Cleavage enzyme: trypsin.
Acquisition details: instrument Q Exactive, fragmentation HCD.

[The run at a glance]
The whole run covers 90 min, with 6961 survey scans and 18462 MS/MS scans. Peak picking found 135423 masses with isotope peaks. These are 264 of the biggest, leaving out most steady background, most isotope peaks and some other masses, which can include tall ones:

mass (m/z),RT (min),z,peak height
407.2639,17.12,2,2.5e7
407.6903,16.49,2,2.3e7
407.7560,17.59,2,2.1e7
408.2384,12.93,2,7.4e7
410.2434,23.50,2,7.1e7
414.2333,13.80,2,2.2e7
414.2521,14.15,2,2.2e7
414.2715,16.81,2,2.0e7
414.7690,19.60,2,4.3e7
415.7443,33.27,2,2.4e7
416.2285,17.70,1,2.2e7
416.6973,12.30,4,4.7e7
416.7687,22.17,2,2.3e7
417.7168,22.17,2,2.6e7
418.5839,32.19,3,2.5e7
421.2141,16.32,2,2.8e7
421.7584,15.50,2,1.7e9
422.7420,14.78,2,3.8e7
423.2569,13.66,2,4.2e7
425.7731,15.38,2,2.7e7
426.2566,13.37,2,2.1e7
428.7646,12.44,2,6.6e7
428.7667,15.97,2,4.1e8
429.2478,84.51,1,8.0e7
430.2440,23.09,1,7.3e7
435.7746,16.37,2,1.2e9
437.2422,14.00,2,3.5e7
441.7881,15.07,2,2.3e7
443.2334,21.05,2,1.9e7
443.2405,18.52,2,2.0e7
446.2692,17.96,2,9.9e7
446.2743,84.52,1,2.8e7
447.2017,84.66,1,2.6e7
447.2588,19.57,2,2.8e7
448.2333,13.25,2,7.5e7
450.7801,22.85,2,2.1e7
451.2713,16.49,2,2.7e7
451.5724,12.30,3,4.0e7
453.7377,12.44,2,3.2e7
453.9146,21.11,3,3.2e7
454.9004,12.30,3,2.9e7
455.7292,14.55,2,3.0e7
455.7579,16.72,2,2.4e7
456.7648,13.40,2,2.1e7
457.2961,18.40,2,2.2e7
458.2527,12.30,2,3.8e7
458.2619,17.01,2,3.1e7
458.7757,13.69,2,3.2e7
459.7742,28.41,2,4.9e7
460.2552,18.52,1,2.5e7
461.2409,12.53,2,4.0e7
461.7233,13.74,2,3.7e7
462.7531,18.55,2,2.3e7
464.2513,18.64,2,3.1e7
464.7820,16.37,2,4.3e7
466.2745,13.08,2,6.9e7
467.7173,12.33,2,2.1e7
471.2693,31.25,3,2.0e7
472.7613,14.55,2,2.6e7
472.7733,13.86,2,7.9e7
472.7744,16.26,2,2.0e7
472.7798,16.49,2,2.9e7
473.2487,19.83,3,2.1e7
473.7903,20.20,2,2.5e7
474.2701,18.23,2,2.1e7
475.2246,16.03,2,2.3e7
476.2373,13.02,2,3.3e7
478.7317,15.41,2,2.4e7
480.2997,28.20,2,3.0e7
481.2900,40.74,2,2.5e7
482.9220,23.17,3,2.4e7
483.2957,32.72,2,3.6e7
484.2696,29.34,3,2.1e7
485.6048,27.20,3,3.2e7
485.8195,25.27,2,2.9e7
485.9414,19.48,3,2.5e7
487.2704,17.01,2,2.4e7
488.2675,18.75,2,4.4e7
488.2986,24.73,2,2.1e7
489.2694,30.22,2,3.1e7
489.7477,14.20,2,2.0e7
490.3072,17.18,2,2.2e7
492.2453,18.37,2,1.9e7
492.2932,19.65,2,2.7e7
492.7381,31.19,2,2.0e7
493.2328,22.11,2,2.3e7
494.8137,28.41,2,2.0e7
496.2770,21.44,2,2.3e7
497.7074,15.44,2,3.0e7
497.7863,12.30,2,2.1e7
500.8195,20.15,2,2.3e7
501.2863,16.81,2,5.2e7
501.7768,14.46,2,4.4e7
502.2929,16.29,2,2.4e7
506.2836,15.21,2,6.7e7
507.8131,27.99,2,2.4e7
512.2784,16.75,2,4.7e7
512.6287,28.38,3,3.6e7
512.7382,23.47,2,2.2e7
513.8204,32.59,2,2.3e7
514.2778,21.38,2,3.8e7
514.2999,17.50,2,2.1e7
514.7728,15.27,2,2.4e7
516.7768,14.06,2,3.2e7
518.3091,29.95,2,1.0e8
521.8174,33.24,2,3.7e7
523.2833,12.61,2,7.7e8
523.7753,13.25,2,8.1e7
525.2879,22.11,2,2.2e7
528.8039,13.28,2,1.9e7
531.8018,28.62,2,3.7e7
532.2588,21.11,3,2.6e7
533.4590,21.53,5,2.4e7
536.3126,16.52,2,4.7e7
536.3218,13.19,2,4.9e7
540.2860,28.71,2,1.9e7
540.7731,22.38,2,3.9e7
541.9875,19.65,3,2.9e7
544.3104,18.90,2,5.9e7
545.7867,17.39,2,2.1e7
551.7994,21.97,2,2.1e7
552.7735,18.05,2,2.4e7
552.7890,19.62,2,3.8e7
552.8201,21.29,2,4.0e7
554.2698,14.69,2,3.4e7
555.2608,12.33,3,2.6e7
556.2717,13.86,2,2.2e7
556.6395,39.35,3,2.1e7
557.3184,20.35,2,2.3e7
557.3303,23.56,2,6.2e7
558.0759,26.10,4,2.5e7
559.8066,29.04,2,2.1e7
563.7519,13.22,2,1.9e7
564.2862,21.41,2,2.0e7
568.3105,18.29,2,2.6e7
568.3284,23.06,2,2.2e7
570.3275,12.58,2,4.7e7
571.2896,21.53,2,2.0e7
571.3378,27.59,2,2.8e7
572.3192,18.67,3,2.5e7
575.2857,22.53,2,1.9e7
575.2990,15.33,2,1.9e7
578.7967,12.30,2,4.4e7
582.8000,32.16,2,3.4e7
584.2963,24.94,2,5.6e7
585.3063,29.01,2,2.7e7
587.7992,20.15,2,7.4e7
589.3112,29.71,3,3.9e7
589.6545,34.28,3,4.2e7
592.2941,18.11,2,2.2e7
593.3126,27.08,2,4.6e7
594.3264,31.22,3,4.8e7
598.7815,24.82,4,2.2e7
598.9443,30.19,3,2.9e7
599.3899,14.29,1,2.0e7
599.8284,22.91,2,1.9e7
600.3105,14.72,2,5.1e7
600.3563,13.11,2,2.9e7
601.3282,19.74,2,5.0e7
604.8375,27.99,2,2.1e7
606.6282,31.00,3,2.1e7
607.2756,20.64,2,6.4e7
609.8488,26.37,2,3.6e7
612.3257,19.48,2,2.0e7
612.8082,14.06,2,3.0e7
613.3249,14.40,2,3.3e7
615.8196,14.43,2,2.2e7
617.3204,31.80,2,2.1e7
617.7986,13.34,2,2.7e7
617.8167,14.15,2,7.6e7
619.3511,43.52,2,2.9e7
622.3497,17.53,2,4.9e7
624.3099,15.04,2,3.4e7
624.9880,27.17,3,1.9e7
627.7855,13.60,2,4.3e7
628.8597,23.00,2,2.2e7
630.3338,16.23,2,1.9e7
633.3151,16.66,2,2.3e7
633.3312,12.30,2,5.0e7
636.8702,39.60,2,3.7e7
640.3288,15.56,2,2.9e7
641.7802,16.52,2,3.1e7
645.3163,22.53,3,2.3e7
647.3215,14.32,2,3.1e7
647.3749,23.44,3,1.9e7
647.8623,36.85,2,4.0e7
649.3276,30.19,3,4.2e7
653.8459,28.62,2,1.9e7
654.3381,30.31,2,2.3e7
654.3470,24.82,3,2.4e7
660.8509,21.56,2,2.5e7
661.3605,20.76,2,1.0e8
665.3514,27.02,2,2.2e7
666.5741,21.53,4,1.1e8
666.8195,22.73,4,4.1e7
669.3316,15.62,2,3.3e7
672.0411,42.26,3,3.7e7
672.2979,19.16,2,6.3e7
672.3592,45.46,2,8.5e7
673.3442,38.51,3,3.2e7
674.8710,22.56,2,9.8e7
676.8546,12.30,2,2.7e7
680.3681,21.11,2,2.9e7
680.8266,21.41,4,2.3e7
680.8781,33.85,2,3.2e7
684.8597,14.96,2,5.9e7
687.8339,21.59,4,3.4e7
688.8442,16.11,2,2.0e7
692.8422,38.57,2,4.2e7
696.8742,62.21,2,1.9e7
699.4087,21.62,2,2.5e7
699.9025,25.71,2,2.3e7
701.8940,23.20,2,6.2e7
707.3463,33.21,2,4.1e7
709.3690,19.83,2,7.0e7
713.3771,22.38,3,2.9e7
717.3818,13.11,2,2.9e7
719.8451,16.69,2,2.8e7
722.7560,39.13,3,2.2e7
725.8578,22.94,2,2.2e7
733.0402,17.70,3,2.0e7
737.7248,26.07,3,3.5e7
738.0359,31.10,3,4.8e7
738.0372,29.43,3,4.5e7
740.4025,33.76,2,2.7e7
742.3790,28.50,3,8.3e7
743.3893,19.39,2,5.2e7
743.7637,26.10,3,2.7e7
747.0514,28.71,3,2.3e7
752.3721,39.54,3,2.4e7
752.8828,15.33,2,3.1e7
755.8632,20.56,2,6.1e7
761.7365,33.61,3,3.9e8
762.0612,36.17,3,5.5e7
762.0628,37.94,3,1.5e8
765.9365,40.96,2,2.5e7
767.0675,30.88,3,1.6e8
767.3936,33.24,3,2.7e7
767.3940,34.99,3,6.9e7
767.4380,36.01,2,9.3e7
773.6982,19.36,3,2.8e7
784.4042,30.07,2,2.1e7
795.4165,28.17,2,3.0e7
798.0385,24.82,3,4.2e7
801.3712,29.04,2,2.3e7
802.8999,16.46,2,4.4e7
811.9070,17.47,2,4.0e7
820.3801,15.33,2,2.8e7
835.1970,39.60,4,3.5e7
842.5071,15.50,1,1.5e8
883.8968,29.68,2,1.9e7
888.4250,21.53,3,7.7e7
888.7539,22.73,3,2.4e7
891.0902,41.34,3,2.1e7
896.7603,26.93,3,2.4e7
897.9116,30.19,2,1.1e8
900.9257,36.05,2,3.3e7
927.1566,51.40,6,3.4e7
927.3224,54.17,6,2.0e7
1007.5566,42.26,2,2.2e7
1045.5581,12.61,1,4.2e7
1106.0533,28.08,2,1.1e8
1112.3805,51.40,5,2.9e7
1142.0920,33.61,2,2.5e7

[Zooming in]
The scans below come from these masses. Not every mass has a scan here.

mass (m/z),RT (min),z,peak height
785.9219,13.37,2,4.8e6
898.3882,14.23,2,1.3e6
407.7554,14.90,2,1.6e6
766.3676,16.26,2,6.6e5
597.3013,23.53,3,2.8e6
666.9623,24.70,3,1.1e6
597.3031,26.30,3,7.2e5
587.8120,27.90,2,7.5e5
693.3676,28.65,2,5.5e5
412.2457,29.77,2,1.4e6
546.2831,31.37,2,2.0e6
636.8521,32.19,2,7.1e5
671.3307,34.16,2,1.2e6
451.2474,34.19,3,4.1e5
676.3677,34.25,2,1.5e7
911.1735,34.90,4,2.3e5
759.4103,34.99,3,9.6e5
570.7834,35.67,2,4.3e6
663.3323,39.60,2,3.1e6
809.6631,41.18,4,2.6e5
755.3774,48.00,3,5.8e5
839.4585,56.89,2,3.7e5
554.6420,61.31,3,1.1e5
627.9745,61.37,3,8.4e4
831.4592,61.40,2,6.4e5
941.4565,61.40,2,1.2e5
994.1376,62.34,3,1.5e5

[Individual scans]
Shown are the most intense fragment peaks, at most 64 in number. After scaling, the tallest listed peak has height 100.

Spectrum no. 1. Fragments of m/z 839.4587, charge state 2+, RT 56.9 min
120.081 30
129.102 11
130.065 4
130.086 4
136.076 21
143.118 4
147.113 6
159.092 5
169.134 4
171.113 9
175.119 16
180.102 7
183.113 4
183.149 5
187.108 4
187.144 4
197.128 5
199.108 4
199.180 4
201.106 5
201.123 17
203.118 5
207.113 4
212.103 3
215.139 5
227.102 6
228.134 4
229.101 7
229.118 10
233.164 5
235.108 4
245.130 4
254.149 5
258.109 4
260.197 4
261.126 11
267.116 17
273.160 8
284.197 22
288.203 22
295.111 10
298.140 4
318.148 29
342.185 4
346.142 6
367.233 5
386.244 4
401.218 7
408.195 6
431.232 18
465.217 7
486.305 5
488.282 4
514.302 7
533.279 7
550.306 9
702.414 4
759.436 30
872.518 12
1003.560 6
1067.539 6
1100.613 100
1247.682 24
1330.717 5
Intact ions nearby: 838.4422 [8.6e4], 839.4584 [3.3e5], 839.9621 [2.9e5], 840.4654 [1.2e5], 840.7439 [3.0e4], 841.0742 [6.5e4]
Best hit: LGIM(ox)FPMIGTLAELR
Conf.: near certain
Next best: none found
Ions assigned: [(120.081, "F immonium"), (143.118, "a2"), (171.113, "b2"), (175.119, "y1"), (187.144, "int. TL-CO"), (197.128, "int. TL-H2O"), (201.106, "int. PM-CO"), (215.139, "int. TL"), (229.101, "int. PM"), (245.130, "int. FP"), (261.126, "int. IM(ox)"), (267.116, "int. M(ox)F-CO"), (284.197, "b3"), (288.203, "y2"), (295.111, "int. M(ox)F"), (318.148, "int. GIM(ox)"), (342.185, "int. PMI"), (367.233, "b4-CH4SO"), (408.195, "int. IM(ox)F"), (431.232, "b4"), (465.217, "int. GIM(ox)F"), (488.282, "y4"), (514.302, "b5-CH4SO"), (702.414, "y6"), (759.436, "y7"), (872.518, "y8"), (1003.560, "y9"), (1100.613, "y10"), (1247.682, "y11"), (1330.717, "y12-CH4SO")]

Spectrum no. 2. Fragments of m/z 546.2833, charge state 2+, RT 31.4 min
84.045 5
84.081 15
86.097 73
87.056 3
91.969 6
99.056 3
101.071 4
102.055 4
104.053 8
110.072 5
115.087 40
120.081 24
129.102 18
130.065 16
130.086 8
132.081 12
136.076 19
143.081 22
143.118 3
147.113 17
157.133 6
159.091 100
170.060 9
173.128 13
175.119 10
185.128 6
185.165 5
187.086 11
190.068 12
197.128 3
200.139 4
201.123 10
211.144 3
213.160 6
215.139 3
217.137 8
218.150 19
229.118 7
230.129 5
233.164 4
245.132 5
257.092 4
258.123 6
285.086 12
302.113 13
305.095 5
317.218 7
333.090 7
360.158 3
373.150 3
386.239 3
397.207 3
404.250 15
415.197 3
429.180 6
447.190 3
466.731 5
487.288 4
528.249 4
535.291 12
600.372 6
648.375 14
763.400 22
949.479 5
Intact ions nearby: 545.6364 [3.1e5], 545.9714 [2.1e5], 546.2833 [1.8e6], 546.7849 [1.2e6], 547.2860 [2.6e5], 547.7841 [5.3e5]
Best hit: AAWDLMSVAK
Conf.: near certain
Next best: none found
Ions assigned: [(84.081, "K-NH3 immonium"), (86.097, "L/I immonium"), (104.053, "M immonium"), (115.087, "a2"), (129.102, "y1-H2O"), (130.086, "y1-NH3"), (143.081, "b2"), (147.113, "y1"), (159.091, "W immonium"), (200.139, "y2-H2O"), (201.123, "y2-NH3"), (217.137, "int. LM-CO"), (218.150, "y2"), (229.118, "int. DL"), (230.129, "int. AW-CO"), (245.132, "int. LM"), (258.123, "int. AW"), (302.113, "int. WD"), (317.218, "y3"), (360.158, "int. DLM"), (373.150, "int. AWD"), (386.239, "y4-H2O"), (404.250, "y4"), (415.197, "int. WDL"), (447.190, "int. DLMS"), (466.731, "y8-NH3^2"), (535.291, "y5"), (648.375, "y6"), (763.400, "y7"), (949.479, "y8")]

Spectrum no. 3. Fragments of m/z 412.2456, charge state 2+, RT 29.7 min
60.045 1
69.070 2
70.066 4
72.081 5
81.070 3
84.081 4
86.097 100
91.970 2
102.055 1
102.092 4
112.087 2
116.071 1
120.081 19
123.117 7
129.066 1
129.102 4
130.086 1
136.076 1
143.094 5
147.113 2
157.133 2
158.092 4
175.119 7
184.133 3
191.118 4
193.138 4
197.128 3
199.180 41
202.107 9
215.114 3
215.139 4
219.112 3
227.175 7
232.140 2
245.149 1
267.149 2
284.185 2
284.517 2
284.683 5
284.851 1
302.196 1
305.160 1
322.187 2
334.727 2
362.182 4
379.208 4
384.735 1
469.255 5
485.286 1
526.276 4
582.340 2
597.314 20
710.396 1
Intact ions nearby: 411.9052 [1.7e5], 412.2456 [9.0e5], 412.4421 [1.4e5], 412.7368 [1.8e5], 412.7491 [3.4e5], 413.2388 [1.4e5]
Best hit: LIAFFGR
Conf.: very likely
Next best: none found
Ions assigned: [(86.097, "L/I immonium"), (112.087, "R-NH3 immonium"), (120.081, "F immonium"), (158.092, "y1-NH3"), (175.119, "y1"), (191.118, "int. AF-CO"), (199.180, "a2"), (215.114, "y2-NH3"), (219.112, "int. AF"), (227.175, "b2"), (232.140, "y2"), (362.182, "y3-NH3"), (379.208, "y3"), (526.276, "y4"), (597.314, "y5"), (710.396, "y6")]

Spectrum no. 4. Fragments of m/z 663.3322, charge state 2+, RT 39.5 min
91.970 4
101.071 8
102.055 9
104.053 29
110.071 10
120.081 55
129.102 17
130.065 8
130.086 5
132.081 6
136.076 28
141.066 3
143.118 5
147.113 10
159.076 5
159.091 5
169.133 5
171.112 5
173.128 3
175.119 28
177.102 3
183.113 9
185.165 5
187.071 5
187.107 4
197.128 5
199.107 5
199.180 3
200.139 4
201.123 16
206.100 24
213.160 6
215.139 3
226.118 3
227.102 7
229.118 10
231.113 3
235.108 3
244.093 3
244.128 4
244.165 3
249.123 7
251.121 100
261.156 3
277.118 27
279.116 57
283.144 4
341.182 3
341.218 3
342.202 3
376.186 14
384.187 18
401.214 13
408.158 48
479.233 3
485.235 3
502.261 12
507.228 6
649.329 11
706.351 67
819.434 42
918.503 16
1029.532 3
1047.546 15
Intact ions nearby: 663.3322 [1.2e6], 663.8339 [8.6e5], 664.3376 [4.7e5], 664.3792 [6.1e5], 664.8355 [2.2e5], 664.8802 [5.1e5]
Best hit: MFEVLGFTPER
Conf.: near certain
Next best: none found
Ions assigned: [(102.055, "E immonium"), (104.053, "M immonium"), (120.081, "F immonium"), (143.118, "int. LG-CO"), (171.112, "int. LG"), (175.119, "y1"), (185.165, "int. VL-CO"), (199.107, "int. TP"), (201.123, "int. EV-CO"), (213.160, "int. VL"), (227.102, "int. PE"), (229.118, "int. EV"), (231.113, "int. FT-H2O"), (249.123, "int. FT"), (251.121, "a2"), (277.118, "int. FE"), (279.116, "b2"), (342.202, "int. EVL"), (376.186, "int. FEV"), (384.187, "y3-NH3"), (401.214, "y3"), (408.158, "b3"), (479.233, "a4"), (485.235, "y4-NH3"), (502.261, "y4"), (507.228, "b4"), (649.329, "y5"), (706.351, "y6"), (819.434, "y7"), (918.503, "y8"), (1029.532, "y9-H2O"), (1047.546, "y9")]

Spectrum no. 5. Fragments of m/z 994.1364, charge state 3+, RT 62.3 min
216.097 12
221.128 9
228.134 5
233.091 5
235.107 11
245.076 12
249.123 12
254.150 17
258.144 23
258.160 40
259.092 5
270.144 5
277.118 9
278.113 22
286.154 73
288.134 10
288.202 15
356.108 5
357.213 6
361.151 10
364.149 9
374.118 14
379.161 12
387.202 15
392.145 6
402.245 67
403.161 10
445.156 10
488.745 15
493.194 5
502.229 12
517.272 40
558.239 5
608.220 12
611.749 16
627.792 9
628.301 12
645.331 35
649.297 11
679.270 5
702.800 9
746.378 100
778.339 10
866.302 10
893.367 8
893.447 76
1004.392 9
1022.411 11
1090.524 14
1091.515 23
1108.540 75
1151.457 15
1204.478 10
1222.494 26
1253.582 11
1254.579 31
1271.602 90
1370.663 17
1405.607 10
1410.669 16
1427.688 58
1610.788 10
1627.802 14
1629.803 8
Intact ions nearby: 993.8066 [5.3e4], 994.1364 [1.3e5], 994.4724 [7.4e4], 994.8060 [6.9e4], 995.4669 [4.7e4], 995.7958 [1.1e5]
Best hit: VWTDFEDEEALSLGVYNTYTQDNLR selected as M+2
Conf.: very likely
Next best: none found
Ions assigned: [(258.144, "int. SLG"), (258.160, "a2"), (286.154, "b2"), (288.202, "y2"), (356.108, "int. EDE-H2O"), (357.213, "int. SLGV"), (361.151, "int. YNT-H2O"), (364.149, "int. TDF"), (374.118, "int. EDE"), (379.161, "int. YNT"), (387.202, "b3"), (392.145, "int. DFE"), (402.245, "y3"), (403.161, "int. WTD"), (445.156, "int. DEEA"), (493.194, "int. TDFE"), (502.229, "b4"), (517.272, "y4"), (628.301, "y5-NH3"), (645.331, "y5"), (649.297, "b5"), (746.378, "y6"), (778.339, "b6"), (893.367, "b7"), (1004.392, "b8-H2O"), (1022.411, "b8"), (1151.457, "b9"), (1204.478, "b10-H2O"), (1222.494, "b10")]

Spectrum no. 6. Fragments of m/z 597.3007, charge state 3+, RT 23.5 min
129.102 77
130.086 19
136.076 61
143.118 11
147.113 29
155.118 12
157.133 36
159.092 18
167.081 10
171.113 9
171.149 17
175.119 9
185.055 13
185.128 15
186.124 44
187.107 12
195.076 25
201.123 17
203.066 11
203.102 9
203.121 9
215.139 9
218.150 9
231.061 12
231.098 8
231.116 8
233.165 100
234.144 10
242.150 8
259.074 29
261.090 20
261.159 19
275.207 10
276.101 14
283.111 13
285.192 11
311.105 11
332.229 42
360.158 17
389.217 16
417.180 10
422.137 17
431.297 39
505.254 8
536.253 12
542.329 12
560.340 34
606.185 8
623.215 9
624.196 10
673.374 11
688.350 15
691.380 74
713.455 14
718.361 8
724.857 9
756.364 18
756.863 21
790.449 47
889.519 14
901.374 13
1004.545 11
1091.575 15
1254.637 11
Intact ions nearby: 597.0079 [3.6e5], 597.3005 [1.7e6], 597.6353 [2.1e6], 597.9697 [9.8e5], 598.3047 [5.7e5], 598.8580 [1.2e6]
Best hit: FIQM(ox)YSDVVMEVGKK
Conf.: near certain
Next best: none found
Ions assigned: [(129.102, "y1-H2O"), (130.086, "y1-NH3"), (136.076, "Y immonium"), (147.113, "y1"), (185.055, "int. SD-H2O"), (186.124, "int. GK"), (203.066, "int. SD"), (203.121, "int. VM-CO"), (231.116, "int. VM"), (233.165, "a2"), (242.150, "int. IQ"), (261.090, "int. ME"), (261.159, "b2"), (275.207, "y2"), (276.101, "int. QM(ox)"), (283.111, "int. M(ox)Y-CO"), (285.192, "int. VGK"), (311.105, "int. M(ox)Y"), (332.229, "y3"), (360.158, "int. VME"), (389.217, "b3"), (417.180, "int. MEVG"), (431.297, "y4"), (536.253, "b4"), (542.329, "y5-H2O"), (560.340, "y5"), (673.374, "y6-H2O"), (691.380, "y6"), (756.364, "y13-H2O^2"), (756.863, "y13-NH3^2"), (790.449, "y7"), (889.519, "y8"), (901.374, "b7"), (1004.545, "y9"), (1091.575, "y10"), (1254.637, "y11")]

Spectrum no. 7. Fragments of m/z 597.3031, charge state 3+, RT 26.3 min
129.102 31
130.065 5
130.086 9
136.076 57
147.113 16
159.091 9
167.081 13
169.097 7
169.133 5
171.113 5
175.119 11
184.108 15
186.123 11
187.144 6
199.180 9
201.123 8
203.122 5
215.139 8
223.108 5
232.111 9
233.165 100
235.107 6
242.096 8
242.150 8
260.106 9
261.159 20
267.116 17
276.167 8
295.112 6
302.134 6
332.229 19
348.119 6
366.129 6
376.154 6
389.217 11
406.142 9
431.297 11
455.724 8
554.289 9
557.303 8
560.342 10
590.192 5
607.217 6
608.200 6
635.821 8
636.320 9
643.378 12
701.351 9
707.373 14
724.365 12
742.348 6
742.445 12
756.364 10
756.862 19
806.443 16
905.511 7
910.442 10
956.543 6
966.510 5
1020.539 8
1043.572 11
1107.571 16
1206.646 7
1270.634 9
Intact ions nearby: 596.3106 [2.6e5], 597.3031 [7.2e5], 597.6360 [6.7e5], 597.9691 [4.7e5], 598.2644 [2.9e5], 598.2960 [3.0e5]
Same precursor as scan 6, but 3 min later. A modification may sit on another residue here, which would move the fragments between the two sites. The peaks in common include scan 6's b2, b3, y1, y3, y4 and y5.
Best hit: FIQMYSDVVM(ox)EVGKK
Conf.: near certain
Next best: none found
Ions assigned: [(129.102, "y1-H2O"), (130.086, "y1-NH3"), (136.076, "Y immonium"), (147.113, "y1"), (186.123, "int. GK"), (232.111, "int. QM-CO"), (233.165, "a2"), (242.150, "int. IQ"), (260.106, "int. QM"), (261.159, "b2"), (267.116, "int. MY-CO"), (295.112, "int. MY"), (302.134, "int. SDV"), (332.229, "y3"), (348.119, "int. YSD-H2O"), (366.129, "int. YSD"), (376.154, "int. VM(ox)E"), (389.217, "b3"), (431.297, "y4"), (554.289, "y10^2"), (560.342, "y5"), (635.821, "y11^2"), (636.320, "y11^2 isotope"), (643.378, "y6-CH4SO"), (707.373, "y6"), (742.445, "y7-CH4SO"), (756.364, "y13-H2O^2"), (756.862, "y13-NH3^2"), (806.443, "y7"), (905.511, "y8"), (956.543, "y9-CH4SO"), (1020.539, "y9"), (1043.572, "y10-CH4SO"), (1107.571, "y10"), (1270.634, "y11")]

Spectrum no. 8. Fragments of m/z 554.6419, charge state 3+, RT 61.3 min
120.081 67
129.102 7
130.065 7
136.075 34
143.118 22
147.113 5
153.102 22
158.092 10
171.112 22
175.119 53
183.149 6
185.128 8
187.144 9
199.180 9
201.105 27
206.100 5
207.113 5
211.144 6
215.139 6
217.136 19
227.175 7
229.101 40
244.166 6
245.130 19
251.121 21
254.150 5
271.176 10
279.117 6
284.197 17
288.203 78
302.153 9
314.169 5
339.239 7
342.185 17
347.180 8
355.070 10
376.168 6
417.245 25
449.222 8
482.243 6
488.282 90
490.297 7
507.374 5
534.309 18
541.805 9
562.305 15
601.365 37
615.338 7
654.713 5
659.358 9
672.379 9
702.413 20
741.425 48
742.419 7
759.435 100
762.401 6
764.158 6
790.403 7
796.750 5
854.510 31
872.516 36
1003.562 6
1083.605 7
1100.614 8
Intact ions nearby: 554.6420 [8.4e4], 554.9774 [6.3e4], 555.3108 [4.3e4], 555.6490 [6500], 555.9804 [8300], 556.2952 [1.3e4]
Relative to scan 1, the neutral mass is about 16.00 Da lighter. Shared peaks include scan 1's y1, y2, y4, y6, y7, y8, y9 and y10.
Best hit: LGIMFPMIGTLAELR
Conf.: near certain
Next best: none found
Ions assigned: [(120.081, "F immonium"), (143.118, "a2"), (153.102, "b2-H2O"), (158.092, "y1-NH3"), (171.112, "b2"), (175.119, "y1"), (185.128, "int. LA"), (187.144, "int. TL-CO"), (201.105, "int. PM-CO"), (215.139, "int. TL"), (217.136, "int. IM-CO"), (229.101, "int. PM"), (245.130, "int. IM"), (251.121, "int. MF-CO"), (271.176, "y2-NH3"), (279.117, "int. MF"), (284.197, "b3"), (288.203, "y2"), (302.153, "int. GIM"), (314.169, "int. LAE"), (342.185, "int. PMI"), (376.168, "int. MFP"), (417.245, "y3"), (449.222, "int. GIMF"), (488.282, "y4"), (534.309, "a5"), (541.805, "y10-H2O^2"), (562.305, "b5"), (601.365, "y5"), (615.338, "y11-H2O^2"), (659.358, "b6"), (702.413, "y6"), (741.425, "y7-H2O"), (759.435, "y7"), (762.401, "a7"), (790.403, "b7"), (854.510, "y8-H2O"), (872.516, "y8"), (1003.562, "y9"), (1100.614, "y10")]

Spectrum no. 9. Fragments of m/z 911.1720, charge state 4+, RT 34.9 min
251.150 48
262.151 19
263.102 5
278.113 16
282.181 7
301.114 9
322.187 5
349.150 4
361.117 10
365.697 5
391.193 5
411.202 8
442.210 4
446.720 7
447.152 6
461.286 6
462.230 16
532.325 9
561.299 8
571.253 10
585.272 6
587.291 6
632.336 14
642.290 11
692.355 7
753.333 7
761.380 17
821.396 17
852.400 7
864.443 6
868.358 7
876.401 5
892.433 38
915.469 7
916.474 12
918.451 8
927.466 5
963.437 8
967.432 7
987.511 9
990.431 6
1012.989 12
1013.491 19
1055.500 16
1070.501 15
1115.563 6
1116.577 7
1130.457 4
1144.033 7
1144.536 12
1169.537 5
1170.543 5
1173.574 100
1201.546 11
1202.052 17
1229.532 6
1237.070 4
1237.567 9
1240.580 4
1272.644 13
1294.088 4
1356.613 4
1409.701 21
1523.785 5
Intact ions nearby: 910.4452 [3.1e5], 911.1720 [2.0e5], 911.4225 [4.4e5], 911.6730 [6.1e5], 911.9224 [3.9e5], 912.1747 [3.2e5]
Best hit: LHPLAC(cam)EAYNADFDGDQMAIHVPLSDEAVAESR
Conf.: near certain
Next best: none found
Ions assigned: [(251.150, "b2"), (262.151, "y2"), (263.102, "int. DF"), (278.113, "int. YN"), (282.181, "int. PLA"), (301.114, "int. NAD"), (322.187, "int. AIH"), (349.150, "int. AYN"), (361.117, "int. AC(cam)E"), (391.193, "y3"), (411.202, "b7^2"), (442.210, "int. PLAC(cam)"), (446.720, "b8^2"), (461.286, "b4"), (462.230, "y4"), (532.325, "b5"), (561.299, "y5"), (571.253, "int. PLAC(cam)E"), (585.272, "b10^2"), (587.291, "y11^2"), (632.336, "y6"), (642.290, "int. PLAC(cam)EA"), (692.355, "b6"), (761.380, "y7"), (821.396, "b7"), (864.443, "a8"), (876.401, "y8"), (892.433, "b8"), (918.451, "y17-NH3^2"), (963.437, "y9"), (1012.989, "y19^2"), (1013.491, "y19^2 isotope"), (1055.500, "b9"), (1070.501, "y20^2"), (1144.033, "y21^2"), (1144.536, "y21^2 isotope"), (1169.537, "b10"), (1170.543, "b10 isotope"), (1173.574, "y11"), (1201.546, "y22^2"), (1202.052, "y22^2 isotope"), (1237.070, "y23^2"), (1237.567, "y23^2 isotope"), (1240.580, "b11"), (1272.644, "y12"), (1294.088, "y24^2"), (1409.701, "y13")]

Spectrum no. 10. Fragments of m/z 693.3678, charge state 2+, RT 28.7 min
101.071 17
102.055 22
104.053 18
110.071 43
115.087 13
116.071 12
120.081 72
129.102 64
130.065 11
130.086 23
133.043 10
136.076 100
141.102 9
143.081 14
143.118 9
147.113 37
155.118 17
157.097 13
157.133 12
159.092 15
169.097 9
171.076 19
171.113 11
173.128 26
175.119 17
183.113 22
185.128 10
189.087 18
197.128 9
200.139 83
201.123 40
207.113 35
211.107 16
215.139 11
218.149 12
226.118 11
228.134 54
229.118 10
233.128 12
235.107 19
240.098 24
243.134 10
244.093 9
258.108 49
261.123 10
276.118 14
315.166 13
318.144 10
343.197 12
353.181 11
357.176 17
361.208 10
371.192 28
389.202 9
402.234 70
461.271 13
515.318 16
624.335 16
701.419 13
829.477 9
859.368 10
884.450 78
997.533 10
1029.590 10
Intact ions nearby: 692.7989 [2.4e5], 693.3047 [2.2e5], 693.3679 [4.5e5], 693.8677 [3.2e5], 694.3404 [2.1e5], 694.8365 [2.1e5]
Best hit: STSLLPYYGGSLK
Conf.: very likely
Next best: none found
Ions assigned: [(129.102, "y1-H2O"), (130.086, "y1-NH3"), (136.076, "Y immonium"), (147.113, "y1"), (171.076, "b2-H2O"), (189.087, "b2"), (258.108, "b3-H2O"), (276.118, "b3"), (315.166, "int. GGSL"), (361.208, "a4"), (371.192, "b4-H2O"), (389.202, "b4"), (461.271, "y5"), (624.335, "y6"), (884.450, "y8"), (997.533, "y9")]

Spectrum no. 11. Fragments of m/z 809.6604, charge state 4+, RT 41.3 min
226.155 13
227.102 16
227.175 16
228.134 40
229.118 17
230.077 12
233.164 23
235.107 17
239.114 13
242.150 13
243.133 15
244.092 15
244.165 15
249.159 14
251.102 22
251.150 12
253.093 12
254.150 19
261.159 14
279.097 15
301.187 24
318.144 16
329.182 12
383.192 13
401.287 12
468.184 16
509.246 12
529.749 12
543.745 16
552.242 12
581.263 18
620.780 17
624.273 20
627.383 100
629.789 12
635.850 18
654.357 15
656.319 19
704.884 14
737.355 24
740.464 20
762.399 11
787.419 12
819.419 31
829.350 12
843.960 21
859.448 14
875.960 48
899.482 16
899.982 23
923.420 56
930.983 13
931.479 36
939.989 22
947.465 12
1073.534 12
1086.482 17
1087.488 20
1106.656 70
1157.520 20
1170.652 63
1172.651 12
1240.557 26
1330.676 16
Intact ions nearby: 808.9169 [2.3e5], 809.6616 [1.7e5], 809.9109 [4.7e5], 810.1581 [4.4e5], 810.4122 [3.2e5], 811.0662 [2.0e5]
Best hit: no confident match

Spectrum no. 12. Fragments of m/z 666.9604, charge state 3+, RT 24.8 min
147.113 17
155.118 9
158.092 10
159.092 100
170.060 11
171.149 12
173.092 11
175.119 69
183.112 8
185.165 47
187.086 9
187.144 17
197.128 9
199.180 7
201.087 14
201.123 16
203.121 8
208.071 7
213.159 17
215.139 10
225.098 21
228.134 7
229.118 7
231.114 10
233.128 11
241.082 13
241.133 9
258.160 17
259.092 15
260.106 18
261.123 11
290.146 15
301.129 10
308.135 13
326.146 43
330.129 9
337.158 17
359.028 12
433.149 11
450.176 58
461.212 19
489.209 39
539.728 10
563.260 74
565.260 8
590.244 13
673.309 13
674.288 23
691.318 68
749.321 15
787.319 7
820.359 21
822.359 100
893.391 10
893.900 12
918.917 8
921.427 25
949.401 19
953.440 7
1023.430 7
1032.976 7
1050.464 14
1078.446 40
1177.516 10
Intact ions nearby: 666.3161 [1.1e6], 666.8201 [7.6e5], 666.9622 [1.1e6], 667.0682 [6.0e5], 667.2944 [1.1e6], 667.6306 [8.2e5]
Best hit: TSHYPYAEEVMQLC(cam)DR
Conf.: near certain
Next best: none found
Ions assigned: [(158.092, "y1-NH3"), (173.092, "int. AE-CO"), (175.119, "y1"), (201.087, "int. AE"), (201.123, "int. EV-CO"), (203.121, "int. VM-CO"), (225.098, "int. SH"), (229.118, "int. EV"), (231.114, "int. VM"), (233.128, "int. YP-CO"), (241.082, "int. EE-H2O"), (259.092, "int. EE"), (260.106, "int. MQ"), (261.123, "int. YP"), (290.146, "y2"), (301.129, "int. HY"), (308.135, "b3-H2O"), (326.146, "b3"), (330.129, "int. AEE"), (337.158, "y5-H2O^2"), (433.149, "y3-NH3"), (450.176, "y3"), (461.212, "a4"), (489.209, "b4"), (539.728, "b9^2"), (563.260, "y4"), (590.244, "int. PYAEE"), (673.309, "y5-H2O"), (674.288, "y5-NH3"), (691.318, "y5"), (749.321, "b6"), (820.359, "b7"), (822.359, "y6"), (921.427, "y7"), (949.401, "b8"), (1050.464, "y8"), (1078.446, "b9"), (1177.516, "b10")]

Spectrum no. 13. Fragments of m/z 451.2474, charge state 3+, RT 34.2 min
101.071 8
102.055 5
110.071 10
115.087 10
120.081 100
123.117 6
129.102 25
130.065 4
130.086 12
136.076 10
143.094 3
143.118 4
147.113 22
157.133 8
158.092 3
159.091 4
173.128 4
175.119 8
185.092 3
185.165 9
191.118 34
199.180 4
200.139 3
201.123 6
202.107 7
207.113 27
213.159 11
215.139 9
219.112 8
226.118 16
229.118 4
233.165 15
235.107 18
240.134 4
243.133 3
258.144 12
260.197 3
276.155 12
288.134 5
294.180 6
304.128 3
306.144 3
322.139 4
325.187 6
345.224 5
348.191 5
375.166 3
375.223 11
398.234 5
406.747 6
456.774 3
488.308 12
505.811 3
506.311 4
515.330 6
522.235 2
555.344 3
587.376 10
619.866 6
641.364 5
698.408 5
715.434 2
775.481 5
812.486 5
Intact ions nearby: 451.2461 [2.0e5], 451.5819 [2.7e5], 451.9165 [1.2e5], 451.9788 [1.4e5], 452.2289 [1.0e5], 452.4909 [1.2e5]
Best hit: AFSFSPQVLVEK
Conf.: near certain
Next best: none found
Ions assigned: [(101.071, "Q immonium"), (102.055, "E immonium"), (120.081, "F immonium"), (129.102, "y1-H2O"), (130.086, "y1-NH3"), (147.113, "y1"), (185.092, "int. SP"), (185.165, "int. VL-CO"), (191.118, "a2"), (201.123, "int. VE-CO"), (207.113, "int. FS-CO"), (213.159, "int. VL"), (219.112, "b2"), (226.118, "int. PQ"), (229.118, "int. VE"), (235.107, "int. FS"), (258.144, "y2-H2O"), (276.155, "y2"), (288.134, "b3-H2O"), (304.128, "int. SFS-H2O"), (306.144, "b3"), (322.139, "int. SFS"), (325.187, "int. PQV"), (375.223, "y3"), (398.234, "y7-NH3^2"), (406.747, "y7^2"), (488.308, "y4"), (522.235, "b5-H2O"), (587.376, "y5"), (698.408, "y6-NH3"), (715.434, "y6"), (812.486, "y7")]

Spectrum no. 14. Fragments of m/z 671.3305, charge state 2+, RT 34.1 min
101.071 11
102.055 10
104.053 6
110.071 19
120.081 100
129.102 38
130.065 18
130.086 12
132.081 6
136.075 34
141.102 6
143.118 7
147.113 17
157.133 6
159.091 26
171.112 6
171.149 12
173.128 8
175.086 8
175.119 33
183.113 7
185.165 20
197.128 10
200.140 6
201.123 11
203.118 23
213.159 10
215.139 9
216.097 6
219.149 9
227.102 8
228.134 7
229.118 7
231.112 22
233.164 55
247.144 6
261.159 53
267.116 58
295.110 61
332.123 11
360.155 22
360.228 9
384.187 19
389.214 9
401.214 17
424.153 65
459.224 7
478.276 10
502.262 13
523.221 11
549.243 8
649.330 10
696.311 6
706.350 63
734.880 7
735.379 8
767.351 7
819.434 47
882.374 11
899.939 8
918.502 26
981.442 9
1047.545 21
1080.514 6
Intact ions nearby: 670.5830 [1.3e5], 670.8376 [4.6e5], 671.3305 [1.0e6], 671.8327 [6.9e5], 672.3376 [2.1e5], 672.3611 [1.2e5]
Against scan 4, the neutral mass is about 16.00 Da heavier. Recurring here: scan 4's y1, y3, y4, y5, y6, y7, y8 and y9. Moved by the same mass: that scan's b2 to 295.110, b3 to 424.153, b4 to 523.221.
Best hit: M(ox)FEVLGFTPER
Conf.: near certain
Next best: none found
Ions assigned: [(102.055, "E immonium"), (104.053, "M immonium"), (120.081, "F immonium"), (143.118, "int. LG-CO"), (171.112, "int. LG"), (175.119, "y1"), (185.165, "int. VL-CO"), (201.123, "int. EV-CO"), (213.159, "int. VL"), (227.102, "int. PE"), (229.118, "int. EV"), (231.112, "b2-CH4SO"), (267.116, "a2"), (295.110, "b2"), (360.155, "b3-CH4SO"), (384.187, "y3-NH3"), (401.214, "y3"), (424.153, "b3"), (459.224, "b4-CH4SO"), (502.262, "y4"), (523.221, "b4"), (649.330, "y5"), (706.350, "y6"), (819.434, "y7"), (918.502, "y8"), (1047.545, "y9")]

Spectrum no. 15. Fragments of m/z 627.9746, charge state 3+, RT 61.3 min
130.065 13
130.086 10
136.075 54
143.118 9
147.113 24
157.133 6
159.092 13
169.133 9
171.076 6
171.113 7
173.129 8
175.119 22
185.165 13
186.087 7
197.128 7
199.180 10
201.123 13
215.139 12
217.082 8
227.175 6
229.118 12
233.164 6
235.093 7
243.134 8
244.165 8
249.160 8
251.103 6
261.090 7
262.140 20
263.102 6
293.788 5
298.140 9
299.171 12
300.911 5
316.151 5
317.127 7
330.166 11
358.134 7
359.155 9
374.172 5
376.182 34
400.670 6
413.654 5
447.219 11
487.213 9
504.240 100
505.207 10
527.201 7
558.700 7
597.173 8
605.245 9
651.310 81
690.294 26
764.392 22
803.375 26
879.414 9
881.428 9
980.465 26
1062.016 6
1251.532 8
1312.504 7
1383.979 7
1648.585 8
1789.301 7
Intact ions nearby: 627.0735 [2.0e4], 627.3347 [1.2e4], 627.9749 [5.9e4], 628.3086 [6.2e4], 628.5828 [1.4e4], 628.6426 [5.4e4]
Best hit: IGQMMELVTDLFGANDK
Conf.: near certain
Next best: none found
Ions assigned: [(130.086, "y1-NH3"), (143.118, "a2"), (147.113, "y1"), (171.113, "b2"), (173.129, "int. VT-CO"), (186.087, "int. GQ"), (201.123, "int. VT"), (215.139, "int. EL-CO"), (217.082, "int. TD"), (229.118, "int. DL"), (243.134, "int. EL"), (261.090, "int. ME"), (262.140, "y2"), (298.140, "int. VTD-H2O"), (299.171, "b3"), (316.151, "int. VTD"), (317.127, "int. GQM"), (330.166, "int. TDL"), (358.134, "int. GAND"), (359.155, "y3-NH3"), (374.172, "int. MEL"), (376.182, "y3"), (447.219, "y4"), (487.213, "y5-NH3"), (504.240, "y5"), (651.310, "y6"), (690.294, "b6"), (764.392, "y7"), (803.375, "b7"), (879.414, "y8"), (980.465, "y9")]

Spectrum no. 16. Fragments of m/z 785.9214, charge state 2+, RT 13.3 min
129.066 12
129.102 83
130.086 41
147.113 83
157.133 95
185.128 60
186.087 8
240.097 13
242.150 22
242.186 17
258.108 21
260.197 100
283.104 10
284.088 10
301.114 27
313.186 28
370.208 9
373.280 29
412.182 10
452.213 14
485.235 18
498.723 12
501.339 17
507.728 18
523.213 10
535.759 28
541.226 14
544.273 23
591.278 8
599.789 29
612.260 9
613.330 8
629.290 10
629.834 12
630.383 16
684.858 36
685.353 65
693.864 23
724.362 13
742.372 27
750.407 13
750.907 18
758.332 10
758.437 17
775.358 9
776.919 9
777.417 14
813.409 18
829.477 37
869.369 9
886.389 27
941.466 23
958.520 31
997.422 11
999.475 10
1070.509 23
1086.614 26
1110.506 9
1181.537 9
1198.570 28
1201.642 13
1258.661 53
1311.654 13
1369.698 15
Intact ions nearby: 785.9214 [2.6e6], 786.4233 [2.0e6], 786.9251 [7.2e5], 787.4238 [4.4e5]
Best hit: ALQGDKEAQEQILK
Conf.: very likely
Next best: none found
Ions assigned: [(129.102, "y1-H2O"), (130.086, "y1-NH3"), (147.113, "y1"), (157.133, "a2"), (185.128, "b2"), (186.087, "int. QG"), (240.097, "int. QE-H2O"), (242.150, "int. LQ"), (242.186, "y2-H2O"), (258.108, "int. QE"), (260.197, "y2"), (301.114, "int. QGD"), (313.186, "b3"), (370.208, "b4"), (373.280, "y3"), (485.235, "b5"), (501.339, "y4"), (535.759, "b10^2"), (591.278, "b11-NH3^2"), (599.789, "b11^2"), (613.330, "b6"), (629.834, "y11^2"), (630.383, "y5"), (684.858, "y12-H2O^2"), (685.353, "y12-NH3^2"), (693.864, "y12^2"), (724.362, "b7-H2O"), (742.372, "b7"), (750.407, "y13^2"), (750.907, "y13^2 isotope"), (758.437, "y6"), (776.919, "precursor-H2O^2"), (777.417, "precursor-NH3^2"), (813.409, "b8"), (829.477, "y7"), (941.466, "b9"), (958.520, "y8"), (1070.509, "b10"), (1086.614, "y9"), (1181.537, "b11-NH3"), (1198.570, "b11"), (1201.642, "y10"), (1258.661, "y11"), (1311.654, "b12"), (1369.698, "y12-NH3")]

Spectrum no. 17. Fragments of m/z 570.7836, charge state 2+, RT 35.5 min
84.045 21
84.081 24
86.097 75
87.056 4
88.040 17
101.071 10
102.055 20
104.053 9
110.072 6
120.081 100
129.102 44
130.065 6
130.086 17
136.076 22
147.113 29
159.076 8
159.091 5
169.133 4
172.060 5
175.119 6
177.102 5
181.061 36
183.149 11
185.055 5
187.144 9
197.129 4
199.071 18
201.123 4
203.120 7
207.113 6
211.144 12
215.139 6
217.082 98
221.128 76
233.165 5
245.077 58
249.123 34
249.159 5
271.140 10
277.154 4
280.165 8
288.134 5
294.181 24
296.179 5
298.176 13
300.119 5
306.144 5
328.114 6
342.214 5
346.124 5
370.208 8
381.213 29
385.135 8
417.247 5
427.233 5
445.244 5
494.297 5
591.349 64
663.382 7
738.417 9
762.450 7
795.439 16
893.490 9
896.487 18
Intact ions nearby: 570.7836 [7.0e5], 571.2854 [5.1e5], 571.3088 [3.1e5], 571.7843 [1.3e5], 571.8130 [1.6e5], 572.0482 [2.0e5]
Best hit: DETGFPLSFK
Conf.: near certain
Next best: none found
Ions assigned: [(84.045, "E-H2O immonium"), (84.081, "K-NH3 immonium"), (86.097, "L/I immonium"), (88.040, "a1"), (102.055, "E immonium"), (120.081, "F immonium"), (129.102, "y1-H2O"), (130.086, "y1-NH3"), (147.113, "y1"), (159.076, "int. TG"), (183.149, "int. PL-CO"), (201.123, "int. LS"), (211.144, "int. PL"), (217.082, "a2"), (245.077, "b2"), (277.154, "y2-NH3"), (280.165, "int. PLS-H2O"), (288.134, "int. TGF-H2O"), (294.181, "y2"), (296.179, "y5^2"), (298.176, "int. PLS"), (306.144, "int. TGF"), (328.114, "b3-H2O"), (346.124, "b3"), (381.213, "y3"), (385.135, "b4-H2O"), (445.244, "int. FPLS"), (494.297, "y4"), (591.349, "y5"), (738.417, "y6"), (795.439, "y7"), (896.487, "y8")]

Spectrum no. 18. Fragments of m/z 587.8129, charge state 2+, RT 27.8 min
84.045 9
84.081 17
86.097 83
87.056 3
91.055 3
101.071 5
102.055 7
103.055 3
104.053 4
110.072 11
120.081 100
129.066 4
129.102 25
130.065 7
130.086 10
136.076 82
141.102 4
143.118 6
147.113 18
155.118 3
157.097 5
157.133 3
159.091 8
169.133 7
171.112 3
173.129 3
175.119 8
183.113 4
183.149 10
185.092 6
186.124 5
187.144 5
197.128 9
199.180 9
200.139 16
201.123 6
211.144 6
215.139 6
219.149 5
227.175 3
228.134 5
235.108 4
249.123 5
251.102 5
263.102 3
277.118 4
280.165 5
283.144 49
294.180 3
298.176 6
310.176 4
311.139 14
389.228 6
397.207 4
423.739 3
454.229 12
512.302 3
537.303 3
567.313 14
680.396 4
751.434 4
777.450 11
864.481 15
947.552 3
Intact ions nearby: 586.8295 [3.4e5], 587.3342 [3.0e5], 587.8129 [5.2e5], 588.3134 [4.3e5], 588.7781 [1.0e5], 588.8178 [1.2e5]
Best hit: FYSPILGSYK
Conf.: near certain
Next best: none found
Ions assigned: [(84.081, "K-NH3 immonium"), (86.097, "L/I immonium"), (120.081, "F immonium"), (129.102, "y1-H2O"), (130.086, "y1-NH3"), (136.076, "Y immonium"), (143.118, "int. LG-CO"), (147.113, "y1"), (157.097, "int. SP-CO"), (171.112, "int. LG"), (183.149, "int. PI-CO"), (185.092, "int. SP"), (199.180, "int. IL-CO"), (211.144, "int. PI"), (227.175, "int. IL"), (251.102, "int. YS"), (280.165, "int. SPI-H2O"), (283.144, "a2"), (298.176, "int. SPI"), (310.176, "y2"), (311.139, "b2"), (389.228, "y7^2"), (397.207, "y3"), (423.739, "y8-H2O^2"), (454.229, "y4"), (567.313, "y5"), (680.396, "y6"), (777.450, "y7"), (864.481, "y8")]

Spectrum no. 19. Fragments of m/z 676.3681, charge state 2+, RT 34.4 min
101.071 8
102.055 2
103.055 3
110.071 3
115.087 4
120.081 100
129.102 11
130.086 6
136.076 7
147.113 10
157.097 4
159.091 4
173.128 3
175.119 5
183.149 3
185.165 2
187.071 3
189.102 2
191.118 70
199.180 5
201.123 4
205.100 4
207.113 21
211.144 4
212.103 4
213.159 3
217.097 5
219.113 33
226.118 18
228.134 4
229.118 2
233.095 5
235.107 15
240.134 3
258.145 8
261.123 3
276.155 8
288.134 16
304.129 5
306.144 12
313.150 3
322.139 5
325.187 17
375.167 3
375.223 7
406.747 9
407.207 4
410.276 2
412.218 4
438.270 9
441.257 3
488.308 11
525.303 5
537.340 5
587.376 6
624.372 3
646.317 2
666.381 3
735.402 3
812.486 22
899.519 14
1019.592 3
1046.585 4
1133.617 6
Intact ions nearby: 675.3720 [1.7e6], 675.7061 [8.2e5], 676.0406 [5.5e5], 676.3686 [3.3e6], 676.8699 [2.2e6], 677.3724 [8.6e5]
The same neutral mass as scan 13, in a different charge state and at about the same time. Shared peaks include that scan's b3, y1, y2, y3, y4, y5, y7 and y7^2.
Best hit: AFSFSPQVLVEK
Conf.: near certain
Next best: none found
Ions assigned: [(101.071, "Q immonium"), (102.055, "E immonium"), (120.081, "F immonium"), (129.102, "y1-H2O"), (130.086, "y1-NH3"), (147.113, "y1"), (185.165, "int. VL-CO"), (191.118, "a2"), (201.123, "int. VE-CO"), (207.113, "int. FS-CO"), (213.159, "int. VL"), (217.097, "int. FS-H2O"), (219.113, "b2"), (226.118, "int. PQ"), (228.134, "int. QV"), (229.118, "int. VE"), (235.107, "int. FS"), (258.145, "y2-H2O"), (276.155, "y2"), (288.134, "b3-H2O"), (304.129, "int. SFS-H2O"), (306.144, "b3"), (313.150, "int. SPQ"), (322.139, "int. SFS"), (325.187, "int. PQV"), (375.223, "y3"), (406.747, "y7^2"), (412.218, "int. SPQV"), (438.270, "int. PQVL"), (441.257, "y8-H2O^2"), (488.308, "y4"), (537.340, "int. PQVLV"), (587.376, "y5"), (666.381, "int. PQVLVE"), (812.486, "y7"), (899.519, "y8"), (1046.585, "y9"), (1133.617, "y10")]

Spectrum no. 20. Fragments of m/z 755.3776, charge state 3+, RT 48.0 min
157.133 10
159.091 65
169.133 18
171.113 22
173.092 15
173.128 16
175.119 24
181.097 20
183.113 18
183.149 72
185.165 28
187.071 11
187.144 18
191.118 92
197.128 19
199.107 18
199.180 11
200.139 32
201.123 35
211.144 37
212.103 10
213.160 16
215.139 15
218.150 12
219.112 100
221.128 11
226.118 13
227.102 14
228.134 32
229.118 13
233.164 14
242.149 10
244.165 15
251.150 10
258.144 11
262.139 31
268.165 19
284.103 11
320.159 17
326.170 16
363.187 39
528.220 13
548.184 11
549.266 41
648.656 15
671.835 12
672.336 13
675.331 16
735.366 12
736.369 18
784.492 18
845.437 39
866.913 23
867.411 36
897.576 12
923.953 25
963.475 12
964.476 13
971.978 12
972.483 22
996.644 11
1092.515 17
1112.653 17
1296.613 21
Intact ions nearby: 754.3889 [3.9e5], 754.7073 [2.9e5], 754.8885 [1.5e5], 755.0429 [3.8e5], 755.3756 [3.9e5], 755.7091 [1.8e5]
Best hit: FATPIFDGAHLEDLSVWTDK selected as M+2
Conf.: near certain
Next best: none found
Ions assigned: [(159.091, "W immonium"), (173.092, "y3-H2O^2"), (191.118, "a2"), (219.112, "b2"), (262.139, "y2"), (320.159, "b3"), (363.187, "y3"), (549.266, "y4"), (671.835, "y11^2"), (672.336, "y11^2 isotope"), (735.366, "y6"), (736.369, "y6 isotope"), (866.913, "y15^2"), (867.411, "y15^2 isotope"), (963.475, "y8"), (964.476, "y8 isotope"), (971.978, "y17^2"), (972.483, "y17^2 isotope"), (1092.515, "y9")]

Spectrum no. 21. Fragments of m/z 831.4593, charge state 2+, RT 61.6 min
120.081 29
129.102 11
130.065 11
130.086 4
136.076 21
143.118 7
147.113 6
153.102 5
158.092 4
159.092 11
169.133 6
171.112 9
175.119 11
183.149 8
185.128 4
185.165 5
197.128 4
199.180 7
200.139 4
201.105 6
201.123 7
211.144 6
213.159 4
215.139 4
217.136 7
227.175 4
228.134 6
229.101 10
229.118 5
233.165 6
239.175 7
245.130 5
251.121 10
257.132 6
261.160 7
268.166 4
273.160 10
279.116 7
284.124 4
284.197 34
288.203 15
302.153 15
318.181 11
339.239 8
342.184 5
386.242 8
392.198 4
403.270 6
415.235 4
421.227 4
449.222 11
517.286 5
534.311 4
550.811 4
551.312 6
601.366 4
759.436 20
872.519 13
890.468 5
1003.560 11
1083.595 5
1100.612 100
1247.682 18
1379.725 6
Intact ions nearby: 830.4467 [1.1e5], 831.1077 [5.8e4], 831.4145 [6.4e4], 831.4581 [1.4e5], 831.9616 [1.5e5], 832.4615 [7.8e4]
The same neutral mass as scan 8, in a different charge state and at about the same time. The peaks in common include that scan's b3, y1, y2, y5, y7, y8, y9 and y10.
Best hit: LGIMFPMIGTLAELR
Conf.: near certain
Next best: none found
Ions assigned: [(120.081, "F immonium"), (143.118, "a2"), (153.102, "b2-H2O"), (158.092, "y1-NH3"), (171.112, "b2"), (175.119, "y1"), (185.128, "int. LA"), (197.128, "int. TL-H2O"), (201.105, "int. PM-CO"), (215.139, "int. TL"), (217.136, "int. IM-CO"), (229.101, "int. PM"), (245.130, "int. IM"), (251.121, "int. MF-CO"), (279.116, "int. MF"), (284.197, "b3"), (288.203, "y2"), (302.153, "int. GIM"), (342.184, "int. PMI"), (392.198, "int. IMF"), (415.235, "b4"), (449.222, "int. GIMF"), (550.811, "y10^2"), (601.366, "y5"), (759.436, "y7"), (872.519, "y8"), (1003.560, "y9"), (1083.595, "y10-NH3"), (1100.612, "y10"), (1247.682, "y11")]

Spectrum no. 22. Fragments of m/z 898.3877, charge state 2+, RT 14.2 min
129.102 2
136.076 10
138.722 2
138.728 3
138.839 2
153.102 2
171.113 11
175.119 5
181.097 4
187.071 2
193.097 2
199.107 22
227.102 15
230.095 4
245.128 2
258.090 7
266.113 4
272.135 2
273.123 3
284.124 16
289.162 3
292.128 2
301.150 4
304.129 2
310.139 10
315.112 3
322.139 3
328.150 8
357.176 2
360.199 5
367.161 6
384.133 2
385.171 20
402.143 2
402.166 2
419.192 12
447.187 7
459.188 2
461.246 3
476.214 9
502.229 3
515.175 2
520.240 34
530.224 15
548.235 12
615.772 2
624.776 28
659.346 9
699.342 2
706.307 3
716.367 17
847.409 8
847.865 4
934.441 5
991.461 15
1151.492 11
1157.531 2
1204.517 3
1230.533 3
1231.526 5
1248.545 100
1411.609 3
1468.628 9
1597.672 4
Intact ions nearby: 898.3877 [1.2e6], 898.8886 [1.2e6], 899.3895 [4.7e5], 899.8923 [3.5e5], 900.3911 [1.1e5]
Best hit: TPEGYPC(cam)GSMGPTTANR
Conf.: very likely
Next best: none found
Ions assigned: [(136.076, "Y immonium"), (171.113, "a2"), (175.119, "y1"), (181.097, "b2-H2O"), (187.071, "int. EG"), (199.107, "b2"), (227.102, "int. PE"), (230.095, "int. PC(cam)-CO"), (258.090, "int. PC(cam)"), (266.113, "int. PEG-H2O"), (272.135, "y2-NH3"), (284.124, "int. PEG"), (289.162, "y2"), (310.139, "b3-H2O"), (315.112, "int. PC(cam)G"), (328.150, "b3"), (357.176, "a4"), (360.199, "y3"), (367.161, "b4-H2O"), (385.171, "b4"), (402.143, "int. PC(cam)GS"), (447.187, "int. PEGY"), (461.246, "y4"), (520.240, "a5"), (530.224, "b5-H2O"), (548.235, "b5"), (615.772, "y12-H2O^2"), (624.776, "y12^2"), (659.346, "y6"), (699.342, "y7-NH3"), (706.307, "y13^2"), (716.367, "y7"), (847.409, "y8"), (847.865, "y16^2"), (934.441, "y9"), (991.461, "y10"), (1151.492, "y11"), (1230.533, "y12-H2O"), (1231.526, "y12-NH3"), (1248.545, "y12"), (1411.609, "y13"), (1468.628, "y14"), (1597.672, "y15")]

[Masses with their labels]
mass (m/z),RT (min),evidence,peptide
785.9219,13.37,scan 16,ALQGDKEAQEQILK
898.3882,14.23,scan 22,TPEGYPC(cam)GSMGPTTANR
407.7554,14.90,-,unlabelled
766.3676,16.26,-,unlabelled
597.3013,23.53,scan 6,FIQM(ox)YSDVVMEVGKK
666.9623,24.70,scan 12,TSHYPYAEEVMQLC(cam)DR
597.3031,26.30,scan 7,FIQMYSDVVM(ox)EVGKK
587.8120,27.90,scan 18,FYSPILGSYK
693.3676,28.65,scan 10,STSLLPYYGGSLK
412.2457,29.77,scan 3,LIAFFGR
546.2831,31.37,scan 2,AAWDLMSVAK
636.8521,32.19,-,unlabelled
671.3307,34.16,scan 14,M(ox)FEVLGFTPER
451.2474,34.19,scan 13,AFSFSPQVLVEK
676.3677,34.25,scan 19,AFSFSPQVLVEK
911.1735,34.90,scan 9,LHPLAC(cam)EAYNADFDGDQMAIHVPLSDEAVAESR
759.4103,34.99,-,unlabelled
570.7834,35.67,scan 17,DETGFPLSFK
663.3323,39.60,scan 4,MFEVLGFTPER
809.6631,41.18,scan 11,unlabelled
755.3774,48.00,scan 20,FATPIFDGAHLEDLSVWTDK selected as M+2
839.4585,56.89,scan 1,LGIM(ox)FPMIGTLAELR
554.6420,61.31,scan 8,LGIMFPMIGTLAELR
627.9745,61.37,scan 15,IGQMMELVTDLFGANDK
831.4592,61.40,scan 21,LGIMFPMIGTLAELR
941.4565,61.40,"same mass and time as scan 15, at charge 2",IGQMMELVTDLFGANDK
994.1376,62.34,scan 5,VWTDFEDEEALSLGVYNTYTQDNLR selected as M+2